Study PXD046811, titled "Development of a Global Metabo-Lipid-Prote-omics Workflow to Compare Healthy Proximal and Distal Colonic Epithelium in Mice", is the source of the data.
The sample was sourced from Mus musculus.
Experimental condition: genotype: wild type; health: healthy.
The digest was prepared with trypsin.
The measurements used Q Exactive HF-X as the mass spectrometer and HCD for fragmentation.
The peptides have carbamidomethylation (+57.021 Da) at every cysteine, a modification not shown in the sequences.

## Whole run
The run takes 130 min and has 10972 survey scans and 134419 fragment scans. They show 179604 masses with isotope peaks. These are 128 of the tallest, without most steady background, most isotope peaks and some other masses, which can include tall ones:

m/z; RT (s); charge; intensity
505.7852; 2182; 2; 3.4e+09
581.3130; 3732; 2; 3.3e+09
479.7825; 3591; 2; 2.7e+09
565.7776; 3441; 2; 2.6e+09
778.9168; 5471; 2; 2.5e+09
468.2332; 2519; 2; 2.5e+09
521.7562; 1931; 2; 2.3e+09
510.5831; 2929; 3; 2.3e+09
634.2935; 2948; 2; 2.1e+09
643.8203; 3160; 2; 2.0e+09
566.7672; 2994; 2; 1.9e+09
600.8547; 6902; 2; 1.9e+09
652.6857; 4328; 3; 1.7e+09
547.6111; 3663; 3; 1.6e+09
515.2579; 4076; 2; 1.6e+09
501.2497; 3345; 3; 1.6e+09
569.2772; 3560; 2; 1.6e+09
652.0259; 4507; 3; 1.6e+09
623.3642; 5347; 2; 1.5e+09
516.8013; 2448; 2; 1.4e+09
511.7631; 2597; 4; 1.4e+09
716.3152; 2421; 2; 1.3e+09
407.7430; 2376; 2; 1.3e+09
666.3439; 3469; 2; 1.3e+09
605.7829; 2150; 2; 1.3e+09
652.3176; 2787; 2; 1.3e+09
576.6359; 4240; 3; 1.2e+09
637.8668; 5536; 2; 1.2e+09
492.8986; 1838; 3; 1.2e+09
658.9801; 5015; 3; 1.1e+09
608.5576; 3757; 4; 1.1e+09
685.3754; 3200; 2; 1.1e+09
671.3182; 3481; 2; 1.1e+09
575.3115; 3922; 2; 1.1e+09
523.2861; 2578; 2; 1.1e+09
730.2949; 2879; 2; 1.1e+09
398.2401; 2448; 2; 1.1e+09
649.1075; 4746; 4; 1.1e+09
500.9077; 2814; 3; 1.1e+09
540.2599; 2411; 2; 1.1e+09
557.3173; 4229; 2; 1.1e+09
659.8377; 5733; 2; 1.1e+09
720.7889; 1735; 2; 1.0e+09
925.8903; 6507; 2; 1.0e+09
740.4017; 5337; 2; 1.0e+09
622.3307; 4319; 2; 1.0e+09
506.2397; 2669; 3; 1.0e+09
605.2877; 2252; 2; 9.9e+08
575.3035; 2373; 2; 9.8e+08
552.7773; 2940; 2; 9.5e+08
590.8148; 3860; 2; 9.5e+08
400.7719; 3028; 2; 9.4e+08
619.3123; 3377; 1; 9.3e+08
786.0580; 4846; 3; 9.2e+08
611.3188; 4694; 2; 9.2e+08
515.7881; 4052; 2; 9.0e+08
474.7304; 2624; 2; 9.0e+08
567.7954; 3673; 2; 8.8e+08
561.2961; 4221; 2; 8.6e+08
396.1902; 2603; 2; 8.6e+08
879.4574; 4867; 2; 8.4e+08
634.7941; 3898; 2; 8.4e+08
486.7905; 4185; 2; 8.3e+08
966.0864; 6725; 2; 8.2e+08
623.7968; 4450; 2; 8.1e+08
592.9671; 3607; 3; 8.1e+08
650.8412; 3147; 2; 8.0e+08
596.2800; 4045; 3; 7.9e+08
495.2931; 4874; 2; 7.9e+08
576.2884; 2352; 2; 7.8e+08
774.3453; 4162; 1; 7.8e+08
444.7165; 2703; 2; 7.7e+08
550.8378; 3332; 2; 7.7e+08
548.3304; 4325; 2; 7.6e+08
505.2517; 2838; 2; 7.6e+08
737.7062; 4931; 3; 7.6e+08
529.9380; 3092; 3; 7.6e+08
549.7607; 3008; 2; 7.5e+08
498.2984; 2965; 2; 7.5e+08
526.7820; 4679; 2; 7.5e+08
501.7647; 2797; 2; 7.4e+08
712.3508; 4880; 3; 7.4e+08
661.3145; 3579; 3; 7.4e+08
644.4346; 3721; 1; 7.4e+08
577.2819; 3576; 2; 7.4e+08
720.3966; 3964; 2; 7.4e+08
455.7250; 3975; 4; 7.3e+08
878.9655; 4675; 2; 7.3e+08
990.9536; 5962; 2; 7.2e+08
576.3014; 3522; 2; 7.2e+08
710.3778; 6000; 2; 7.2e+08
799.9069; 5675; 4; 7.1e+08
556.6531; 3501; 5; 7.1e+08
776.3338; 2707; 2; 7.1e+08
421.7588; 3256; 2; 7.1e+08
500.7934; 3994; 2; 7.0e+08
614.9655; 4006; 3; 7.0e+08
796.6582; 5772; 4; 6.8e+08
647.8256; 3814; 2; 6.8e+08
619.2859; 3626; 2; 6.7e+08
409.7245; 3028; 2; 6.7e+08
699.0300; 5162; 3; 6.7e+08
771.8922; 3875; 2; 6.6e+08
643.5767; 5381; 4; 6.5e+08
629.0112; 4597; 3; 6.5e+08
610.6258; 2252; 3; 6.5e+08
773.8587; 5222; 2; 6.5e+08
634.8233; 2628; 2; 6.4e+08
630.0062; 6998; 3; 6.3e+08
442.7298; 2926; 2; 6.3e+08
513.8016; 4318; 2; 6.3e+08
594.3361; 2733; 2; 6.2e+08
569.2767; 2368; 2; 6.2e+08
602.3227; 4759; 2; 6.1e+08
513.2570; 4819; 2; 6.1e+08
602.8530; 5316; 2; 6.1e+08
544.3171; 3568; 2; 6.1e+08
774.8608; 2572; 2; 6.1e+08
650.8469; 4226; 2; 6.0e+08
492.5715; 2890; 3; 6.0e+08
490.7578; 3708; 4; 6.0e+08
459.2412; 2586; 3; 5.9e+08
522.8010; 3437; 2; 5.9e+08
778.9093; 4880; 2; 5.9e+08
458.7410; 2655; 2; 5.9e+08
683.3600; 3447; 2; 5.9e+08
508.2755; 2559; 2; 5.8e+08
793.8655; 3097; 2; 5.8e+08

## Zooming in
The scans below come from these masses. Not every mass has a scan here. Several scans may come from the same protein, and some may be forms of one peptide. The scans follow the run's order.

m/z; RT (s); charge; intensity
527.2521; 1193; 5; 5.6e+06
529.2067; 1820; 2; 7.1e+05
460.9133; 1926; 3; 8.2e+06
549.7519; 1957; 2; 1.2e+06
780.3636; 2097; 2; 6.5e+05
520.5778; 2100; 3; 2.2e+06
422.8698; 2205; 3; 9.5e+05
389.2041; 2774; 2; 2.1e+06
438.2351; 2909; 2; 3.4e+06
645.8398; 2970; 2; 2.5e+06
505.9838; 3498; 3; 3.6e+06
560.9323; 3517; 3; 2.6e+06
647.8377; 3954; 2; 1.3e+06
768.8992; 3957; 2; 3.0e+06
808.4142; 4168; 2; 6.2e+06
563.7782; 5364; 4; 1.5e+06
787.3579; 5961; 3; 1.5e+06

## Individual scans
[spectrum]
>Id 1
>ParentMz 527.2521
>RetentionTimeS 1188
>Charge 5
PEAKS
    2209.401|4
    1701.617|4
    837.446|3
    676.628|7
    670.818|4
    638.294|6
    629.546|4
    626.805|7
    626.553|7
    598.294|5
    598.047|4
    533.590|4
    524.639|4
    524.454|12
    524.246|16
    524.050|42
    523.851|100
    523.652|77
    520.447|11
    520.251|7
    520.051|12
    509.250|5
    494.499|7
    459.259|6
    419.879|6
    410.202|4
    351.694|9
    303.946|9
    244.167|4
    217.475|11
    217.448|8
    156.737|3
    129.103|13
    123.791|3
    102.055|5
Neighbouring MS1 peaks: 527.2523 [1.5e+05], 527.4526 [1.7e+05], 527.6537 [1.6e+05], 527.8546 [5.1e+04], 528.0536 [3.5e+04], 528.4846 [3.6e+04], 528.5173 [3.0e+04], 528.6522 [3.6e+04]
Proposed peptide: unknown

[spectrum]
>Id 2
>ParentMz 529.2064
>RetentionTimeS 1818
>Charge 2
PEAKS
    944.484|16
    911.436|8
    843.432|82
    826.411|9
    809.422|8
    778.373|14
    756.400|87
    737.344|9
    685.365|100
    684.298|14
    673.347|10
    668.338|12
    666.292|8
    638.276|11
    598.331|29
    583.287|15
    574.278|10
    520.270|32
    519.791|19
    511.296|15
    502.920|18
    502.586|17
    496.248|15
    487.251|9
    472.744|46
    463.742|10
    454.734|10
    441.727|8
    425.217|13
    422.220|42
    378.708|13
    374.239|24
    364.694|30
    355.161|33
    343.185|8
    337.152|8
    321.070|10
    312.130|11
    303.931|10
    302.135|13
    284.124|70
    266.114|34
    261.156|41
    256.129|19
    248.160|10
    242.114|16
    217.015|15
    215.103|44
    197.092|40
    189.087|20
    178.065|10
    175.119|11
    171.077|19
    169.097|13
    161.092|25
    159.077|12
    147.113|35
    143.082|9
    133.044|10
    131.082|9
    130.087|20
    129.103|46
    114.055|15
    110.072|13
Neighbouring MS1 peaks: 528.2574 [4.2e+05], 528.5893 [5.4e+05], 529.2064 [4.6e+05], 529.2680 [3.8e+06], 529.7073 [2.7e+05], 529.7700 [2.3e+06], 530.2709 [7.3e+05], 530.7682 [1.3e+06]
Proposed peptide: CCVM[Oxidation]MQGR (0.45); else CCVMM[Oxidation]QGR (0.45)
The fragments leave the site open.
From: Purine nucleoside phosphorylase (Pnp, P23492)
Annotation (top candidate): 175.119 y1 +R; 638.276 y5; 737.344 y6 +V; 321.070 b2 +CC; 574.278 y5-CH4SO; 673.347 y6-CH4SO; 133.044 a1

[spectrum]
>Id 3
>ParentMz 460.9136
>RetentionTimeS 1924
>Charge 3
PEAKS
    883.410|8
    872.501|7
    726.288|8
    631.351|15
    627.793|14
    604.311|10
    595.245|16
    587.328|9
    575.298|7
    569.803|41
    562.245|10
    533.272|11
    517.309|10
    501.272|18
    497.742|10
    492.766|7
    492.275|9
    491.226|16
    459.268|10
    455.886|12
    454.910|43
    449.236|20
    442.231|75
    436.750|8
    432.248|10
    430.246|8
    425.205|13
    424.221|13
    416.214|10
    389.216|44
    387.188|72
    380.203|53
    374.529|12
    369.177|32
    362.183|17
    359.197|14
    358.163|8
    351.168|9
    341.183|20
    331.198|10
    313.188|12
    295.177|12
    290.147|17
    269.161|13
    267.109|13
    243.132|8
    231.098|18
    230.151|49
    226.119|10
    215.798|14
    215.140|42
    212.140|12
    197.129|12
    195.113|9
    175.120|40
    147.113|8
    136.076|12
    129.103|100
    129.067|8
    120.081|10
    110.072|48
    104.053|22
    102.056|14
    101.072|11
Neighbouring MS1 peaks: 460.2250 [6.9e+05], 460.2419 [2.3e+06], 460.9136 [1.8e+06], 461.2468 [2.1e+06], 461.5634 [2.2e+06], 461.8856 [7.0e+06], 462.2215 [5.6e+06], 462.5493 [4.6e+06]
Proposed peptide: EIHELQNKVDR (0.99)
From: Afadin (Afdn, Q9QZQ1)
Annotation: 175.120 y1 +R; 290.147 y2 +D; 389.216 y3 +V; 195.113 y3^2; 517.309 y4 +K; 631.351 y5 +N; 380.203 y6^2 +Q; 872.501 y7 +L; 436.750 y7^2; 501.272 y8^2 +E; 569.803 y9^2 +H; 243.132 b2 +EI; 492.275 y8-H2O^2; 492.766 y8-NH3^2; 362.183 b3-H2O; 491.226 b4-H2O; 604.311 b5-H2O; 102.056 a1; 215.140 a2; 454.910 parent-H2O^3; 101.072 imm. Q; 110.072 imm. H

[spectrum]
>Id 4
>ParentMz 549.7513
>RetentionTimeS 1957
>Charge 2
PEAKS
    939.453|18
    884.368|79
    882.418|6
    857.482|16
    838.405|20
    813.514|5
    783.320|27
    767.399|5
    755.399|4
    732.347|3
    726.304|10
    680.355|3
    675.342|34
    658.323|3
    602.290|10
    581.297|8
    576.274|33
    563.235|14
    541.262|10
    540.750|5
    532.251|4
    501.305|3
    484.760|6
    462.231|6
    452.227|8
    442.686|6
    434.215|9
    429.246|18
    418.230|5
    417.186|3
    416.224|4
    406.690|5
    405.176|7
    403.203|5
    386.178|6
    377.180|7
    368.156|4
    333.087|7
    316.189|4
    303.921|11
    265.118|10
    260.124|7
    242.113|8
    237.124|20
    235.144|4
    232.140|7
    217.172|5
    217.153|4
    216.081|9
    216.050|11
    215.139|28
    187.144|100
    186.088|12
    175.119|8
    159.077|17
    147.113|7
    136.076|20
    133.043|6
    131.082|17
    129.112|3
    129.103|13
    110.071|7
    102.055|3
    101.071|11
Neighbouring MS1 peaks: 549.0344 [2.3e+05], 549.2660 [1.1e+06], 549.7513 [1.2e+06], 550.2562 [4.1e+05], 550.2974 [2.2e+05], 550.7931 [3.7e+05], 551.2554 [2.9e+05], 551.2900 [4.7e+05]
Proposed peptide: TITGYCNNR (0.90)
From: Lactoperoxidase (Lpo, Q5SW46)
Annotation: 175.119 y1 +R; 403.203 y3 +NN; 563.235 y4 +C; 726.304 y5 +Y; 783.320 y6 +G; 884.368 y7 +T; 442.686 y7^2; 215.139 b2 +TI; 316.189 b3 +T; 386.178 y3-NH3; 187.144 a2; 540.750 parent-H2O^2; 129.112 imm. R; 133.043 imm. C(cam); 136.076 imm. Y
Another precursor seems to contribute: SATYVNTEGR, 2+, precursor 549.26. Ions: 159.077 b2; 232.140 y2; 260.124 b3; 462.231 y4; 576.274 y5; 675.342 y6; 838.405 y7; 939.453 y8

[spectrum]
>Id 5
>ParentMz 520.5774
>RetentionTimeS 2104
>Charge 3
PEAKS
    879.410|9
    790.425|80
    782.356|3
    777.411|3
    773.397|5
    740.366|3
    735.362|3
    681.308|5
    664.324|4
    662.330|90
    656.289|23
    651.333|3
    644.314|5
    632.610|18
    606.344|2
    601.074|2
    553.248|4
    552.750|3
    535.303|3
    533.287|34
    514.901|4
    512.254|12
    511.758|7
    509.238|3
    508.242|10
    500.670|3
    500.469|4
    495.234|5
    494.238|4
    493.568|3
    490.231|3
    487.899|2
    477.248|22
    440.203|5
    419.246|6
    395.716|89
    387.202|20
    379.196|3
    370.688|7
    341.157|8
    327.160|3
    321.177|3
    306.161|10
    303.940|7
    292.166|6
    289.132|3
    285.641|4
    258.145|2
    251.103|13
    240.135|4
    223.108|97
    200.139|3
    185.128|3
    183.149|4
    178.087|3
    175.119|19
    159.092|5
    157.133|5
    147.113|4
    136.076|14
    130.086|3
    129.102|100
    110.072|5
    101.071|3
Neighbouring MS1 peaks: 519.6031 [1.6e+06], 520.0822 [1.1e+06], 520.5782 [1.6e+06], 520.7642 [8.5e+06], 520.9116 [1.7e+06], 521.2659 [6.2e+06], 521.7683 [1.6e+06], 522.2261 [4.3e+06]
Proposed peptide: SRDHGQPGYNSWR (0.90)
From: Lactoperoxidase (Lpo, Q5SW46)
Annotation: 175.119 y1 +R; 782.356 y6; 879.410 y7 +P; 553.248 b5; 681.308 b6 +Q; 341.157 b6^2; 495.234 y8-H2O^2; 514.901 parent-NH3^3; 101.071 imm. Q; 110.072 imm. H; 136.076 imm. Y; 159.092 imm. W
Another precursor seems to contribute: SYKENIMR, 2+, precursor 520.77. Ions: 251.103 b2; 306.161 y2; 379.196 b3; 419.246 y3; 508.242 b4; 533.287 y4; 662.330 y5; 790.425 y6

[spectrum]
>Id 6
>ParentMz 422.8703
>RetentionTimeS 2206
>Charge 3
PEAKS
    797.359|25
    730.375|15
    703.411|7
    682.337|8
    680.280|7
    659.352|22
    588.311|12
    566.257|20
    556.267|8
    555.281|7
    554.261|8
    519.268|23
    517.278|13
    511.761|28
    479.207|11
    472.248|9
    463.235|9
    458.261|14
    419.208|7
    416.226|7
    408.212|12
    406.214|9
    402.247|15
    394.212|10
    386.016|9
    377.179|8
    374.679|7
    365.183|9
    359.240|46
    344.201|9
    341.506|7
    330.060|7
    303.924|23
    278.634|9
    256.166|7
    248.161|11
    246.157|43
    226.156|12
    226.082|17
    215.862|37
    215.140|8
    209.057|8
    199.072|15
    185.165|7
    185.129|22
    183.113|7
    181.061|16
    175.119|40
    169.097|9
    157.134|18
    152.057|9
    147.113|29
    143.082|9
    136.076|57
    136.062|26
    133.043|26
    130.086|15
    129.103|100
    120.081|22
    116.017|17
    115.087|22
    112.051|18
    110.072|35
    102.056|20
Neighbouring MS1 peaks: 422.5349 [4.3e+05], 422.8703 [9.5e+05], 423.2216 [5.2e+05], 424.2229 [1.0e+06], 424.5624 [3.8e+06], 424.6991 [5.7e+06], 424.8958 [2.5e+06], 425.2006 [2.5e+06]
Proposed peptide: ENPKDYCIAR picked at isotope +1 (0.99)
From: Afadin (Afdn, Q9QZQ1)
Annotation: 175.119 y1 +R; 246.157 y2 +A; 359.240 y3 +I; 519.268 y4 +C; 682.337 y5 +Y; 797.359 y6 +D; 463.235 y7^2 +K; 511.761 y8^2 +P; 341.506 y8^3; 226.082 b2-H2O; 566.257 b5-H2O; 102.056 a1; 133.043 imm. C(cam); 136.076 imm. Y

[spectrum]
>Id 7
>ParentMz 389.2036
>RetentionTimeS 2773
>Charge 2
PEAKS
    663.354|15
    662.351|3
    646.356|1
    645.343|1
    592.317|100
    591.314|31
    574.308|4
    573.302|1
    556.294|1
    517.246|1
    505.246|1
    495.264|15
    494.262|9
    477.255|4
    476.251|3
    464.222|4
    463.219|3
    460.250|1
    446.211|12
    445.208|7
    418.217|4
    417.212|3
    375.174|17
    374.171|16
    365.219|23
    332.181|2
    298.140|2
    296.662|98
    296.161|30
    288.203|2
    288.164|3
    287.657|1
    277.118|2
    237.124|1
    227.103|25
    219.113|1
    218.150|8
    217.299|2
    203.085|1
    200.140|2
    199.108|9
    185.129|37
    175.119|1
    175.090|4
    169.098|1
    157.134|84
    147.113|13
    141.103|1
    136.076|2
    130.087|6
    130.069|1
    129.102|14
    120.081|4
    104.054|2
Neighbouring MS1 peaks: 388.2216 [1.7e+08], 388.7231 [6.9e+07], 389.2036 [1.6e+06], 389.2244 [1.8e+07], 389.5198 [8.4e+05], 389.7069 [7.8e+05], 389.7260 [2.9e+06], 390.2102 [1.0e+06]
Proposed peptide: unidentified

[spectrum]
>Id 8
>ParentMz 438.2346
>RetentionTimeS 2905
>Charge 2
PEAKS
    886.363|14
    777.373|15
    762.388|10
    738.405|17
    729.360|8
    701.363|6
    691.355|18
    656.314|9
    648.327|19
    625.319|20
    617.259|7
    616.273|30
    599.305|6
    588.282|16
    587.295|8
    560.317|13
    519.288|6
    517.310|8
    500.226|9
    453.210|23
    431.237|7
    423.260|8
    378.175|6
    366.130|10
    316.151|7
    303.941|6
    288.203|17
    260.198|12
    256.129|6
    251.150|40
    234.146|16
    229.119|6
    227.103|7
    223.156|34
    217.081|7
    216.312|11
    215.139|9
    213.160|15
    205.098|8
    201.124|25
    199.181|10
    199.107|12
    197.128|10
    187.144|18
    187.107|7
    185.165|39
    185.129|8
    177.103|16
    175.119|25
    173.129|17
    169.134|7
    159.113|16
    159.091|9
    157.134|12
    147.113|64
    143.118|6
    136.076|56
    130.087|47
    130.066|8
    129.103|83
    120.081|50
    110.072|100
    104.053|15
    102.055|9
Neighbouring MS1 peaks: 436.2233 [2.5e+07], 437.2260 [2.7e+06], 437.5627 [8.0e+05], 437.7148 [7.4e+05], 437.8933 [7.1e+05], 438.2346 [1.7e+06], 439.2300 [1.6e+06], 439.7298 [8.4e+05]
Proposed peptide: HLSDYLK (0.99)
From: Lactoperoxidase (Lpo, Q5SW46)
Annotation: 147.113 y1 +K; 260.198 y2 +L; 423.260 y3 +Y; 625.319 y5 +SD; 738.405 y6 +L; 251.150 b2 +HL; 453.210 b4 +SD; 616.273 b5 +Y; 729.360 b6 +L; 129.103 y1-H2O; 130.087 y1-NH3; 223.156 a2; 588.282 a5; 701.363 a6; 316.151 int. LSD; 366.130 int. SDY; 110.072 imm. H; 136.076 imm. Y

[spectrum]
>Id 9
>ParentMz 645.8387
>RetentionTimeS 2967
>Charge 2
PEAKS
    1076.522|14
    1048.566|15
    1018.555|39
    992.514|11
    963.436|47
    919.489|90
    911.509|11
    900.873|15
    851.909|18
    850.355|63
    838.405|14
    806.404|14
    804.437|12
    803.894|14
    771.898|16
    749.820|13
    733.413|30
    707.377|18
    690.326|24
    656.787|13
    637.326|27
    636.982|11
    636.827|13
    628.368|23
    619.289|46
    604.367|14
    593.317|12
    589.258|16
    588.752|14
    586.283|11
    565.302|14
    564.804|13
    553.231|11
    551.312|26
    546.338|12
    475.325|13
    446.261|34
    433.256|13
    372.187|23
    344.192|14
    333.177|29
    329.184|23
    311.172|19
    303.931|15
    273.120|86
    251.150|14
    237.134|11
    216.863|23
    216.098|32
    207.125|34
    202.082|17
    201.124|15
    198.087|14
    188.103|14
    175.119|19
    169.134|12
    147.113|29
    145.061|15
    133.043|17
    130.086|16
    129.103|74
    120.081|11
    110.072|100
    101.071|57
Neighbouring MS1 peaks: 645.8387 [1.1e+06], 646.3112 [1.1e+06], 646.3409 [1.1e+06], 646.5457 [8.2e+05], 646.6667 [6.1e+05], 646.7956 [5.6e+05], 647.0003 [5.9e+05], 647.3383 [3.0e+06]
Proposed peptide: SGQVWEESLKK (0.99)
From: Lactoperoxidase (Lpo, Q5SW46)
Annotation: 147.113 y1 +K; 475.325 y4 +SLK; 604.367 y5 +E; 733.413 y6 +E; 919.489 y7 +W; 1018.555 y8 +V; 145.061 b2 +SG; 273.120 b3 +Q; 372.187 b4 +V; 129.103 y1-H2O; 130.086 y1-NH3; 564.804 y9-H2O^2; 565.302 y9-NH3^2; 593.317 y10-H2O^2; 344.192 a4; 636.827 parent-H2O^2; 637.326 parent-NH3^2; 101.071 imm. Q
Another precursor seems to contribute: NTIICAPTGCGK, 2+, precursor 646.32. Ions: 216.098 b2; 329.184 b3; 619.289 y6; 690.326 y7; 850.355 y8; 963.436 y9; 1076.522 y10

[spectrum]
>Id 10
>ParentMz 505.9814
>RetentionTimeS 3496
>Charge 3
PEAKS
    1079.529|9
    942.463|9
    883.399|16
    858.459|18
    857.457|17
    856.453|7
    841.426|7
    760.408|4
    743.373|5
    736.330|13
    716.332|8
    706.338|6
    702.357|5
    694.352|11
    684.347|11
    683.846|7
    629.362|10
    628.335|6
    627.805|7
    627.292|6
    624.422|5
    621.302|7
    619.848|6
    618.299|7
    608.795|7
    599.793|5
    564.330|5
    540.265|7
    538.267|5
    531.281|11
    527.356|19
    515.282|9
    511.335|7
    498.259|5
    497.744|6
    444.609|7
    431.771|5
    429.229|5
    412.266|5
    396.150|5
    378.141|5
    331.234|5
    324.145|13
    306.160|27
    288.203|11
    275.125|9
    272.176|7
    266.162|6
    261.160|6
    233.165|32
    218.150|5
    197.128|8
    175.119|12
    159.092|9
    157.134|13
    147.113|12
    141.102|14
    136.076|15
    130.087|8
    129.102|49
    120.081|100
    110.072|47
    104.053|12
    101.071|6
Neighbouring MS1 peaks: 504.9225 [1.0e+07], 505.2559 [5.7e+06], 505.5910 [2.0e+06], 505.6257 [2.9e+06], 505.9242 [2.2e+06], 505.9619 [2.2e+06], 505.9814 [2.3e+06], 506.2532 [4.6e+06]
Proposed peptide: AIHNKVNIVPVIAK (0.90)
From: Septin-2 (Septin2, P42208)
Annotation: 147.113 y1 +K; 218.150 y2 +A; 331.234 y3 +I; 527.356 y5 +PV; 444.609 y12^3; 564.330 b5; 129.102 y1-H2O; 130.087 y1-NH3; 760.408 b7-NH3; 157.134 a2; 110.072 imm. H
Another precursor seems to contribute: KFDLSDMR, 2+, precursor 506.25. Ions: 175.119 y1; 306.160 y2; 621.302 y5; 706.338 b6; 736.330 y6; 883.399 y7

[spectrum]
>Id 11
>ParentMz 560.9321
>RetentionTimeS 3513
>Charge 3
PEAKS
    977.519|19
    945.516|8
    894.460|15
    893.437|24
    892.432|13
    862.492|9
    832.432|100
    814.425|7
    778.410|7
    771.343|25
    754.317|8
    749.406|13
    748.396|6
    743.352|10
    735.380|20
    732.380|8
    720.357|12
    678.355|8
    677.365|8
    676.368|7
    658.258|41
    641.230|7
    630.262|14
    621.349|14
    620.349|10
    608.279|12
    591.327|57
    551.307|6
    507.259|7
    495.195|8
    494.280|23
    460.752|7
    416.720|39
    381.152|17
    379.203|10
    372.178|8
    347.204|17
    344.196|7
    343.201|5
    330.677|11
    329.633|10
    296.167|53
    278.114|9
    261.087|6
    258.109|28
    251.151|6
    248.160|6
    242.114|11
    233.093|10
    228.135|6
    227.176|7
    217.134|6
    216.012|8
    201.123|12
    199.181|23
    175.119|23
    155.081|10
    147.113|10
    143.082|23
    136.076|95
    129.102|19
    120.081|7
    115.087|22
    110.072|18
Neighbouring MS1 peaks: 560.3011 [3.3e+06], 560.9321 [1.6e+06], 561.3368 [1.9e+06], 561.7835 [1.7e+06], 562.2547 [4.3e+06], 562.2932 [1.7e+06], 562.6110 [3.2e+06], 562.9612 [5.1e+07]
Proposed peptide: no peptide assigned

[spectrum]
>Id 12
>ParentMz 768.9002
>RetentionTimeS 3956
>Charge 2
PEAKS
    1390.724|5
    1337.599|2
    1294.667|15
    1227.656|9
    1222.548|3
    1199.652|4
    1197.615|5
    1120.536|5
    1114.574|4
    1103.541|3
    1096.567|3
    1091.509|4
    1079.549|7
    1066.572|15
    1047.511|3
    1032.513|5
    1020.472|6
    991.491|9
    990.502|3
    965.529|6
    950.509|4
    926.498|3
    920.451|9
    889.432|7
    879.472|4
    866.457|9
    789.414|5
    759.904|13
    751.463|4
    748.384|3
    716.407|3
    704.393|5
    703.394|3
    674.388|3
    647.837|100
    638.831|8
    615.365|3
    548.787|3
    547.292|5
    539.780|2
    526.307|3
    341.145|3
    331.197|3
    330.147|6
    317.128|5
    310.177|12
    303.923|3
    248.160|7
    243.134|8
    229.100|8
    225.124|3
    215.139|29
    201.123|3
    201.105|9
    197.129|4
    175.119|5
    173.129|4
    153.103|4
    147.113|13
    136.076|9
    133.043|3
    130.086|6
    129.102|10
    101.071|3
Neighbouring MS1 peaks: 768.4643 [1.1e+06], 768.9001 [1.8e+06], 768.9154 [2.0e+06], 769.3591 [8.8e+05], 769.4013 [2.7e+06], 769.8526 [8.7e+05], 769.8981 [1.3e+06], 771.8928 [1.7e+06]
Proposed peptide: EIPMTVYRPAMTK (0.99)
From: Isoform 2 of Periostin (Postn, Q62009-2) (or a close relative)
Annotation: 147.113 y1 +K; 248.160 y2 +T; 547.292 y5 +PAM; 703.394 y6 +R; 866.457 y7 +Y; 965.529 y8 +V; 1066.572 y9 +T; 1197.615 y10 +M; 1294.667 y11 +P; 647.837 y11^2; 243.134 b2 +EI; 990.502 b8; 129.102 y1-H2O; 130.086 y1-NH3; 638.831 y11-H2O^2; 1390.724 y12-NH3; 225.124 b2-H2O; 215.139 a2; 201.105 int. PM-CO; 229.100 int. PM; 330.147 int. PMT; 748.384 int. PMTVYR; 136.076 imm. Y
Another precursor seems to contribute: LSGCEAMDSEALVR, 2+, precursor 769.35. Ions: 175.119 y1; 201.123 b2; 674.388 y6; 789.414 y7; 920.451 y8; 991.491 y9; 1120.536 y10

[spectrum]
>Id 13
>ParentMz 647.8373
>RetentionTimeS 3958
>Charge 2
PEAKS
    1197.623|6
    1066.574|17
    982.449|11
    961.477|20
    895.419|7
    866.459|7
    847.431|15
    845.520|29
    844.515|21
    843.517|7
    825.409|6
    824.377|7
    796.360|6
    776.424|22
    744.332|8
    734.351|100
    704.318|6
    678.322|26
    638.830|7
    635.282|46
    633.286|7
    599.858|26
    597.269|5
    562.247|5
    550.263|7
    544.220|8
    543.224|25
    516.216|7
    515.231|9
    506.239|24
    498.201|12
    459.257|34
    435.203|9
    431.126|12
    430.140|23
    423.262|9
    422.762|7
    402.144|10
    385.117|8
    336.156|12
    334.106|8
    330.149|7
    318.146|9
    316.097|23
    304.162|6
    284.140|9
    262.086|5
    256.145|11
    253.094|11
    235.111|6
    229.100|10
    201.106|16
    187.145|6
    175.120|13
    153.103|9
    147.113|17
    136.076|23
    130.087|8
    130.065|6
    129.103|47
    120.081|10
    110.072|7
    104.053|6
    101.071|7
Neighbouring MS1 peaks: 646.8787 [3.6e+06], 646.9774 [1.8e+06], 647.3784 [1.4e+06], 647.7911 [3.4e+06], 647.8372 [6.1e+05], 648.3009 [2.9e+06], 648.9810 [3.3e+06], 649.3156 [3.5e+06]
Compared with scan 12, this peptide measures about 242.13 Da lighter. Shared peaks include that scan's y1, y7, y9 and y10.
Proposed peptide: PMTVYRPAMTK (0.75)
From: Isoform 2 of Periostin (Postn, Q62009-2) (or a close relative), if the peptide is right
Annotation: 147.113 y1 +K; 866.459 y7; 1066.574 y9 +TV; 1197.623 y10 +M; 229.100 b2 +PM; 330.149 b3 +T; 129.103 y1-H2O; 130.087 y1-NH3; 201.106 a2; 638.830 parent-H2O^2; 104.053 imm. M; 136.076 imm. Y

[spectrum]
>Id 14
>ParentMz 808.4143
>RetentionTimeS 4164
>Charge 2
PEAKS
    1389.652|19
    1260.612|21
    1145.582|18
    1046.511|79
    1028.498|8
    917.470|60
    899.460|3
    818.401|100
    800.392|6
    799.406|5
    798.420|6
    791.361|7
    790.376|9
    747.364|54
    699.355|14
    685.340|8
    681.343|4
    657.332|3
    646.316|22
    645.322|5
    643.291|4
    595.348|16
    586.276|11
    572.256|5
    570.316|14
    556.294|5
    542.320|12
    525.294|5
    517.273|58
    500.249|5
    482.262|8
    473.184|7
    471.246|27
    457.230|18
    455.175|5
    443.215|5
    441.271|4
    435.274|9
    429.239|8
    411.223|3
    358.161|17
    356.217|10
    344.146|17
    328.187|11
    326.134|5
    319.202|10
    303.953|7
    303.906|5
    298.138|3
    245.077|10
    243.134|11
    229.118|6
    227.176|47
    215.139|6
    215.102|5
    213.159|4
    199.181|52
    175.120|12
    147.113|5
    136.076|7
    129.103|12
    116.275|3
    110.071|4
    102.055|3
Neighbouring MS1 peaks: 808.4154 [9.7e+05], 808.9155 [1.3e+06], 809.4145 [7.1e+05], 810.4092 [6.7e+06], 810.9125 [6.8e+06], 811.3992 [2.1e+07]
Proposed peptide: LLEDVEVATEPTGSR (0.99)
From: Immunoglobulin-binding protein 1 (Igbp1, Q61249)
Annotation: 175.120 y1 +R; 517.273 y5; 646.316 y6 +E; 747.364 y7 +T; 818.401 y8 +A; 917.470 y9 +V; 1046.511 y10 +E; 1145.582 y11 +V; 1260.612 y12 +D; 1389.652 y13 +E; 227.176 b2 +LL; 356.217 b3 +E; 471.246 b4 +D; 570.316 b5 +V; 699.355 b6 +E; 798.420 b7 +V; 500.249 y5-NH3; 800.392 y8-H2O; 899.460 y9-H2O; 1028.498 y10-H2O; 681.343 b6-H2O; 199.181 a2; 542.320 a5; 799.406 parent-H2O^2; 215.102 int. DV; 215.139 int. LE-CO; 229.118 int. VE; 243.134 int. LE; 245.077 int. ED; 326.134 int. EDV-H2O; 328.187 int. VEV; 344.146 int. EDV; 358.161 int. LED; 443.215 int. DVEV; 457.230 int. LEDV; 102.055 imm. E

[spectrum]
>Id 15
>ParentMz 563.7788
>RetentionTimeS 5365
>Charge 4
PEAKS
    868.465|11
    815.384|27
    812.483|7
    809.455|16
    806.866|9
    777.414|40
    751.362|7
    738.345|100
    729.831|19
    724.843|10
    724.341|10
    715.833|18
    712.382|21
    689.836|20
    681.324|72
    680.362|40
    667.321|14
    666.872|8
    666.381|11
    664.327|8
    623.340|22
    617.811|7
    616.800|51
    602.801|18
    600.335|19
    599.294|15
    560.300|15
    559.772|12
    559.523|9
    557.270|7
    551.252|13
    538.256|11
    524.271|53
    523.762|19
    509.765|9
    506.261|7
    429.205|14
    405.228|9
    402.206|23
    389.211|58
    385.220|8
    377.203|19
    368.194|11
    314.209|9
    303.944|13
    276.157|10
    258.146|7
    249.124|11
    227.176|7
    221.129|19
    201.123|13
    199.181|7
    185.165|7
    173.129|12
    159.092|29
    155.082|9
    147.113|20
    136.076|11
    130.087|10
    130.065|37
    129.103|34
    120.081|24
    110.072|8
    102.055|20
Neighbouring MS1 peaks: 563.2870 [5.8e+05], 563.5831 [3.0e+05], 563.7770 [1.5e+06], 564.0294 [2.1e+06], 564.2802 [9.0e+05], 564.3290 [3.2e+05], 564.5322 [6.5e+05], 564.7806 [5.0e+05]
Proposed peptide: IRDGDRFWWENPGVFTEK (0.99)
From: Lactoperoxidase (Lpo, Q5SW46)
Annotation: 147.113 y1 +K; 276.157 y2 +E; 377.203 y3 +T; 524.271 y4 +F; 623.340 y5 +V; 680.362 y6 +G; 777.414 y7 +P; 389.211 y7^2; 385.220 b3 +IRD; 557.270 b5 +GD; 523.762 b8^2 +RFW; 616.800 b9^2 +W; 681.324 b10^2 +E; 738.345 b11^2 +N; 815.384 b13^2 +PG; 129.103 y1-H2O; 130.087 y1-NH3; 258.146 y2-H2O; 506.261 y4-H2O; 368.194 b3-NH3; 729.831 b11-NH3^2; 806.866 b13-NH3^2; 559.523 parent-NH3^4; 155.082 int. PG; 221.129 int. FT-CO; 249.124 int. FT; 102.055 imm. E; 120.081 imm. F; 159.092 imm. W; 559.772 parent-NH3^4 isotope

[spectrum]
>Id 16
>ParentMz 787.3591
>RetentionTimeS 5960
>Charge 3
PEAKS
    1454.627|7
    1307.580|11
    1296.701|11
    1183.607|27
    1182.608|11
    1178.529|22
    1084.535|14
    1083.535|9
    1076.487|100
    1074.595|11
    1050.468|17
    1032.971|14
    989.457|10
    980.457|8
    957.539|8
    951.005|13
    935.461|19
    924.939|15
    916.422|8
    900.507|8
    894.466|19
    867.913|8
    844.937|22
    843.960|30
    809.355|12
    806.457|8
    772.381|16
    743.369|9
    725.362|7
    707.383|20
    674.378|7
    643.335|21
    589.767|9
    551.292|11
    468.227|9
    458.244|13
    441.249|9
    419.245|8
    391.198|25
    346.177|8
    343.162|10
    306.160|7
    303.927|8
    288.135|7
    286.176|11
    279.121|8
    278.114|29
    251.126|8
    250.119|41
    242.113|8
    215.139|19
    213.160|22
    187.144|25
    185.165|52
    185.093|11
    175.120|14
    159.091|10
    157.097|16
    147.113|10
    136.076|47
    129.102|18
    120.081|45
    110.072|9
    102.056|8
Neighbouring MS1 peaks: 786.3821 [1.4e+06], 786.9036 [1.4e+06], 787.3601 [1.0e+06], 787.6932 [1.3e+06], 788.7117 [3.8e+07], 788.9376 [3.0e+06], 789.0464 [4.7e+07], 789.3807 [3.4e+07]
Proposed peptide: SPGTWTIYFEGADYESHLMR (0.99)
From: Afadin (Afdn, Q9QZQ1)
Annotation: 175.120 y1 +R; 306.160 y2 +M; 419.245 y3 +L; 643.335 y5 +SH; 772.381 y6 +E; 468.227 y7^2 +Y; 1050.468 y8 +D; 1178.529 y10 +GA; 589.767 y10^2; 1307.580 y11 +E; 1454.627 y12 +F; 809.355 y13^2 +Y; 916.422 y15^2 +TI; 185.093 b2 +SP; 242.113 b3 +G; 343.162 b4 +T; 743.369 b7 +WTI; 725.362 b7-H2O; 157.097 a2; 102.056 imm. E; 110.072 imm. H; 120.081 imm. F; 136.076 imm. Y; 159.091 imm. W
Another precursor seems to contribute: NYIVEDGDIIFFK, 2+, precursor 786.91. Ions: 147.113 y1; 278.114 b2; 391.198 b3; 441.249 y3; 1083.535 y9; 1182.608 y10

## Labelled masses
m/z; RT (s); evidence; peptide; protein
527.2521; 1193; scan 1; unlabelled; -
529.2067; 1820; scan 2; CCVM[Oxidation]MQGR (site uncertain); Pnp
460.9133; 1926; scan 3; EIHELQNKVDR; Afdn
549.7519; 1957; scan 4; TITGYCNNR; Lpo
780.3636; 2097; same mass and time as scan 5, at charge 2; SRDHGQPGYNSWR; Lpo
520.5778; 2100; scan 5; SRDHGQPGYNSWR; Lpo
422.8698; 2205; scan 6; ENPKDYCIAR picked at isotope +1; Afdn
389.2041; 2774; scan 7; unlabelled; -
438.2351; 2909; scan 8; HLSDYLK; Lpo
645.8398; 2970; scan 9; SGQVWEESLKK; Lpo
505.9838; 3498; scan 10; AIHNKVNIVPVIAK; Septin2
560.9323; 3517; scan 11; unlabelled; -
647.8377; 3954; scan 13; PMTVYRPAMTK (uncertain); Postn (or a close relative), if the peptide is right
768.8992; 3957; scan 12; EIPMTVYRPAMTK; Postn (or a close relative)
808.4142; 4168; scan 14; LLEDVEVATEPTGSR; Igbp1
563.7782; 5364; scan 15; IRDGDRFWWENPGVFTEK; Lpo
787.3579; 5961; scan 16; SPGTWTIYFEGADYESHLMR; Afdn

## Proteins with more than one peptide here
- Scans 3, 6 and 16: 3 peptides of Afadin (Afdn, Q9QZQ1). These scans cover residues 290-299, 973-992 and 1537-1547 of its 1820 residues.
- Scans 4, 5, 8, 9 and 15: 5 peptides of Lactoperoxidase (Lpo, Q5SW46). These scans cover residues 69-75, 87-97, 138-146, 556-568 and 637-654 of its 710 residues.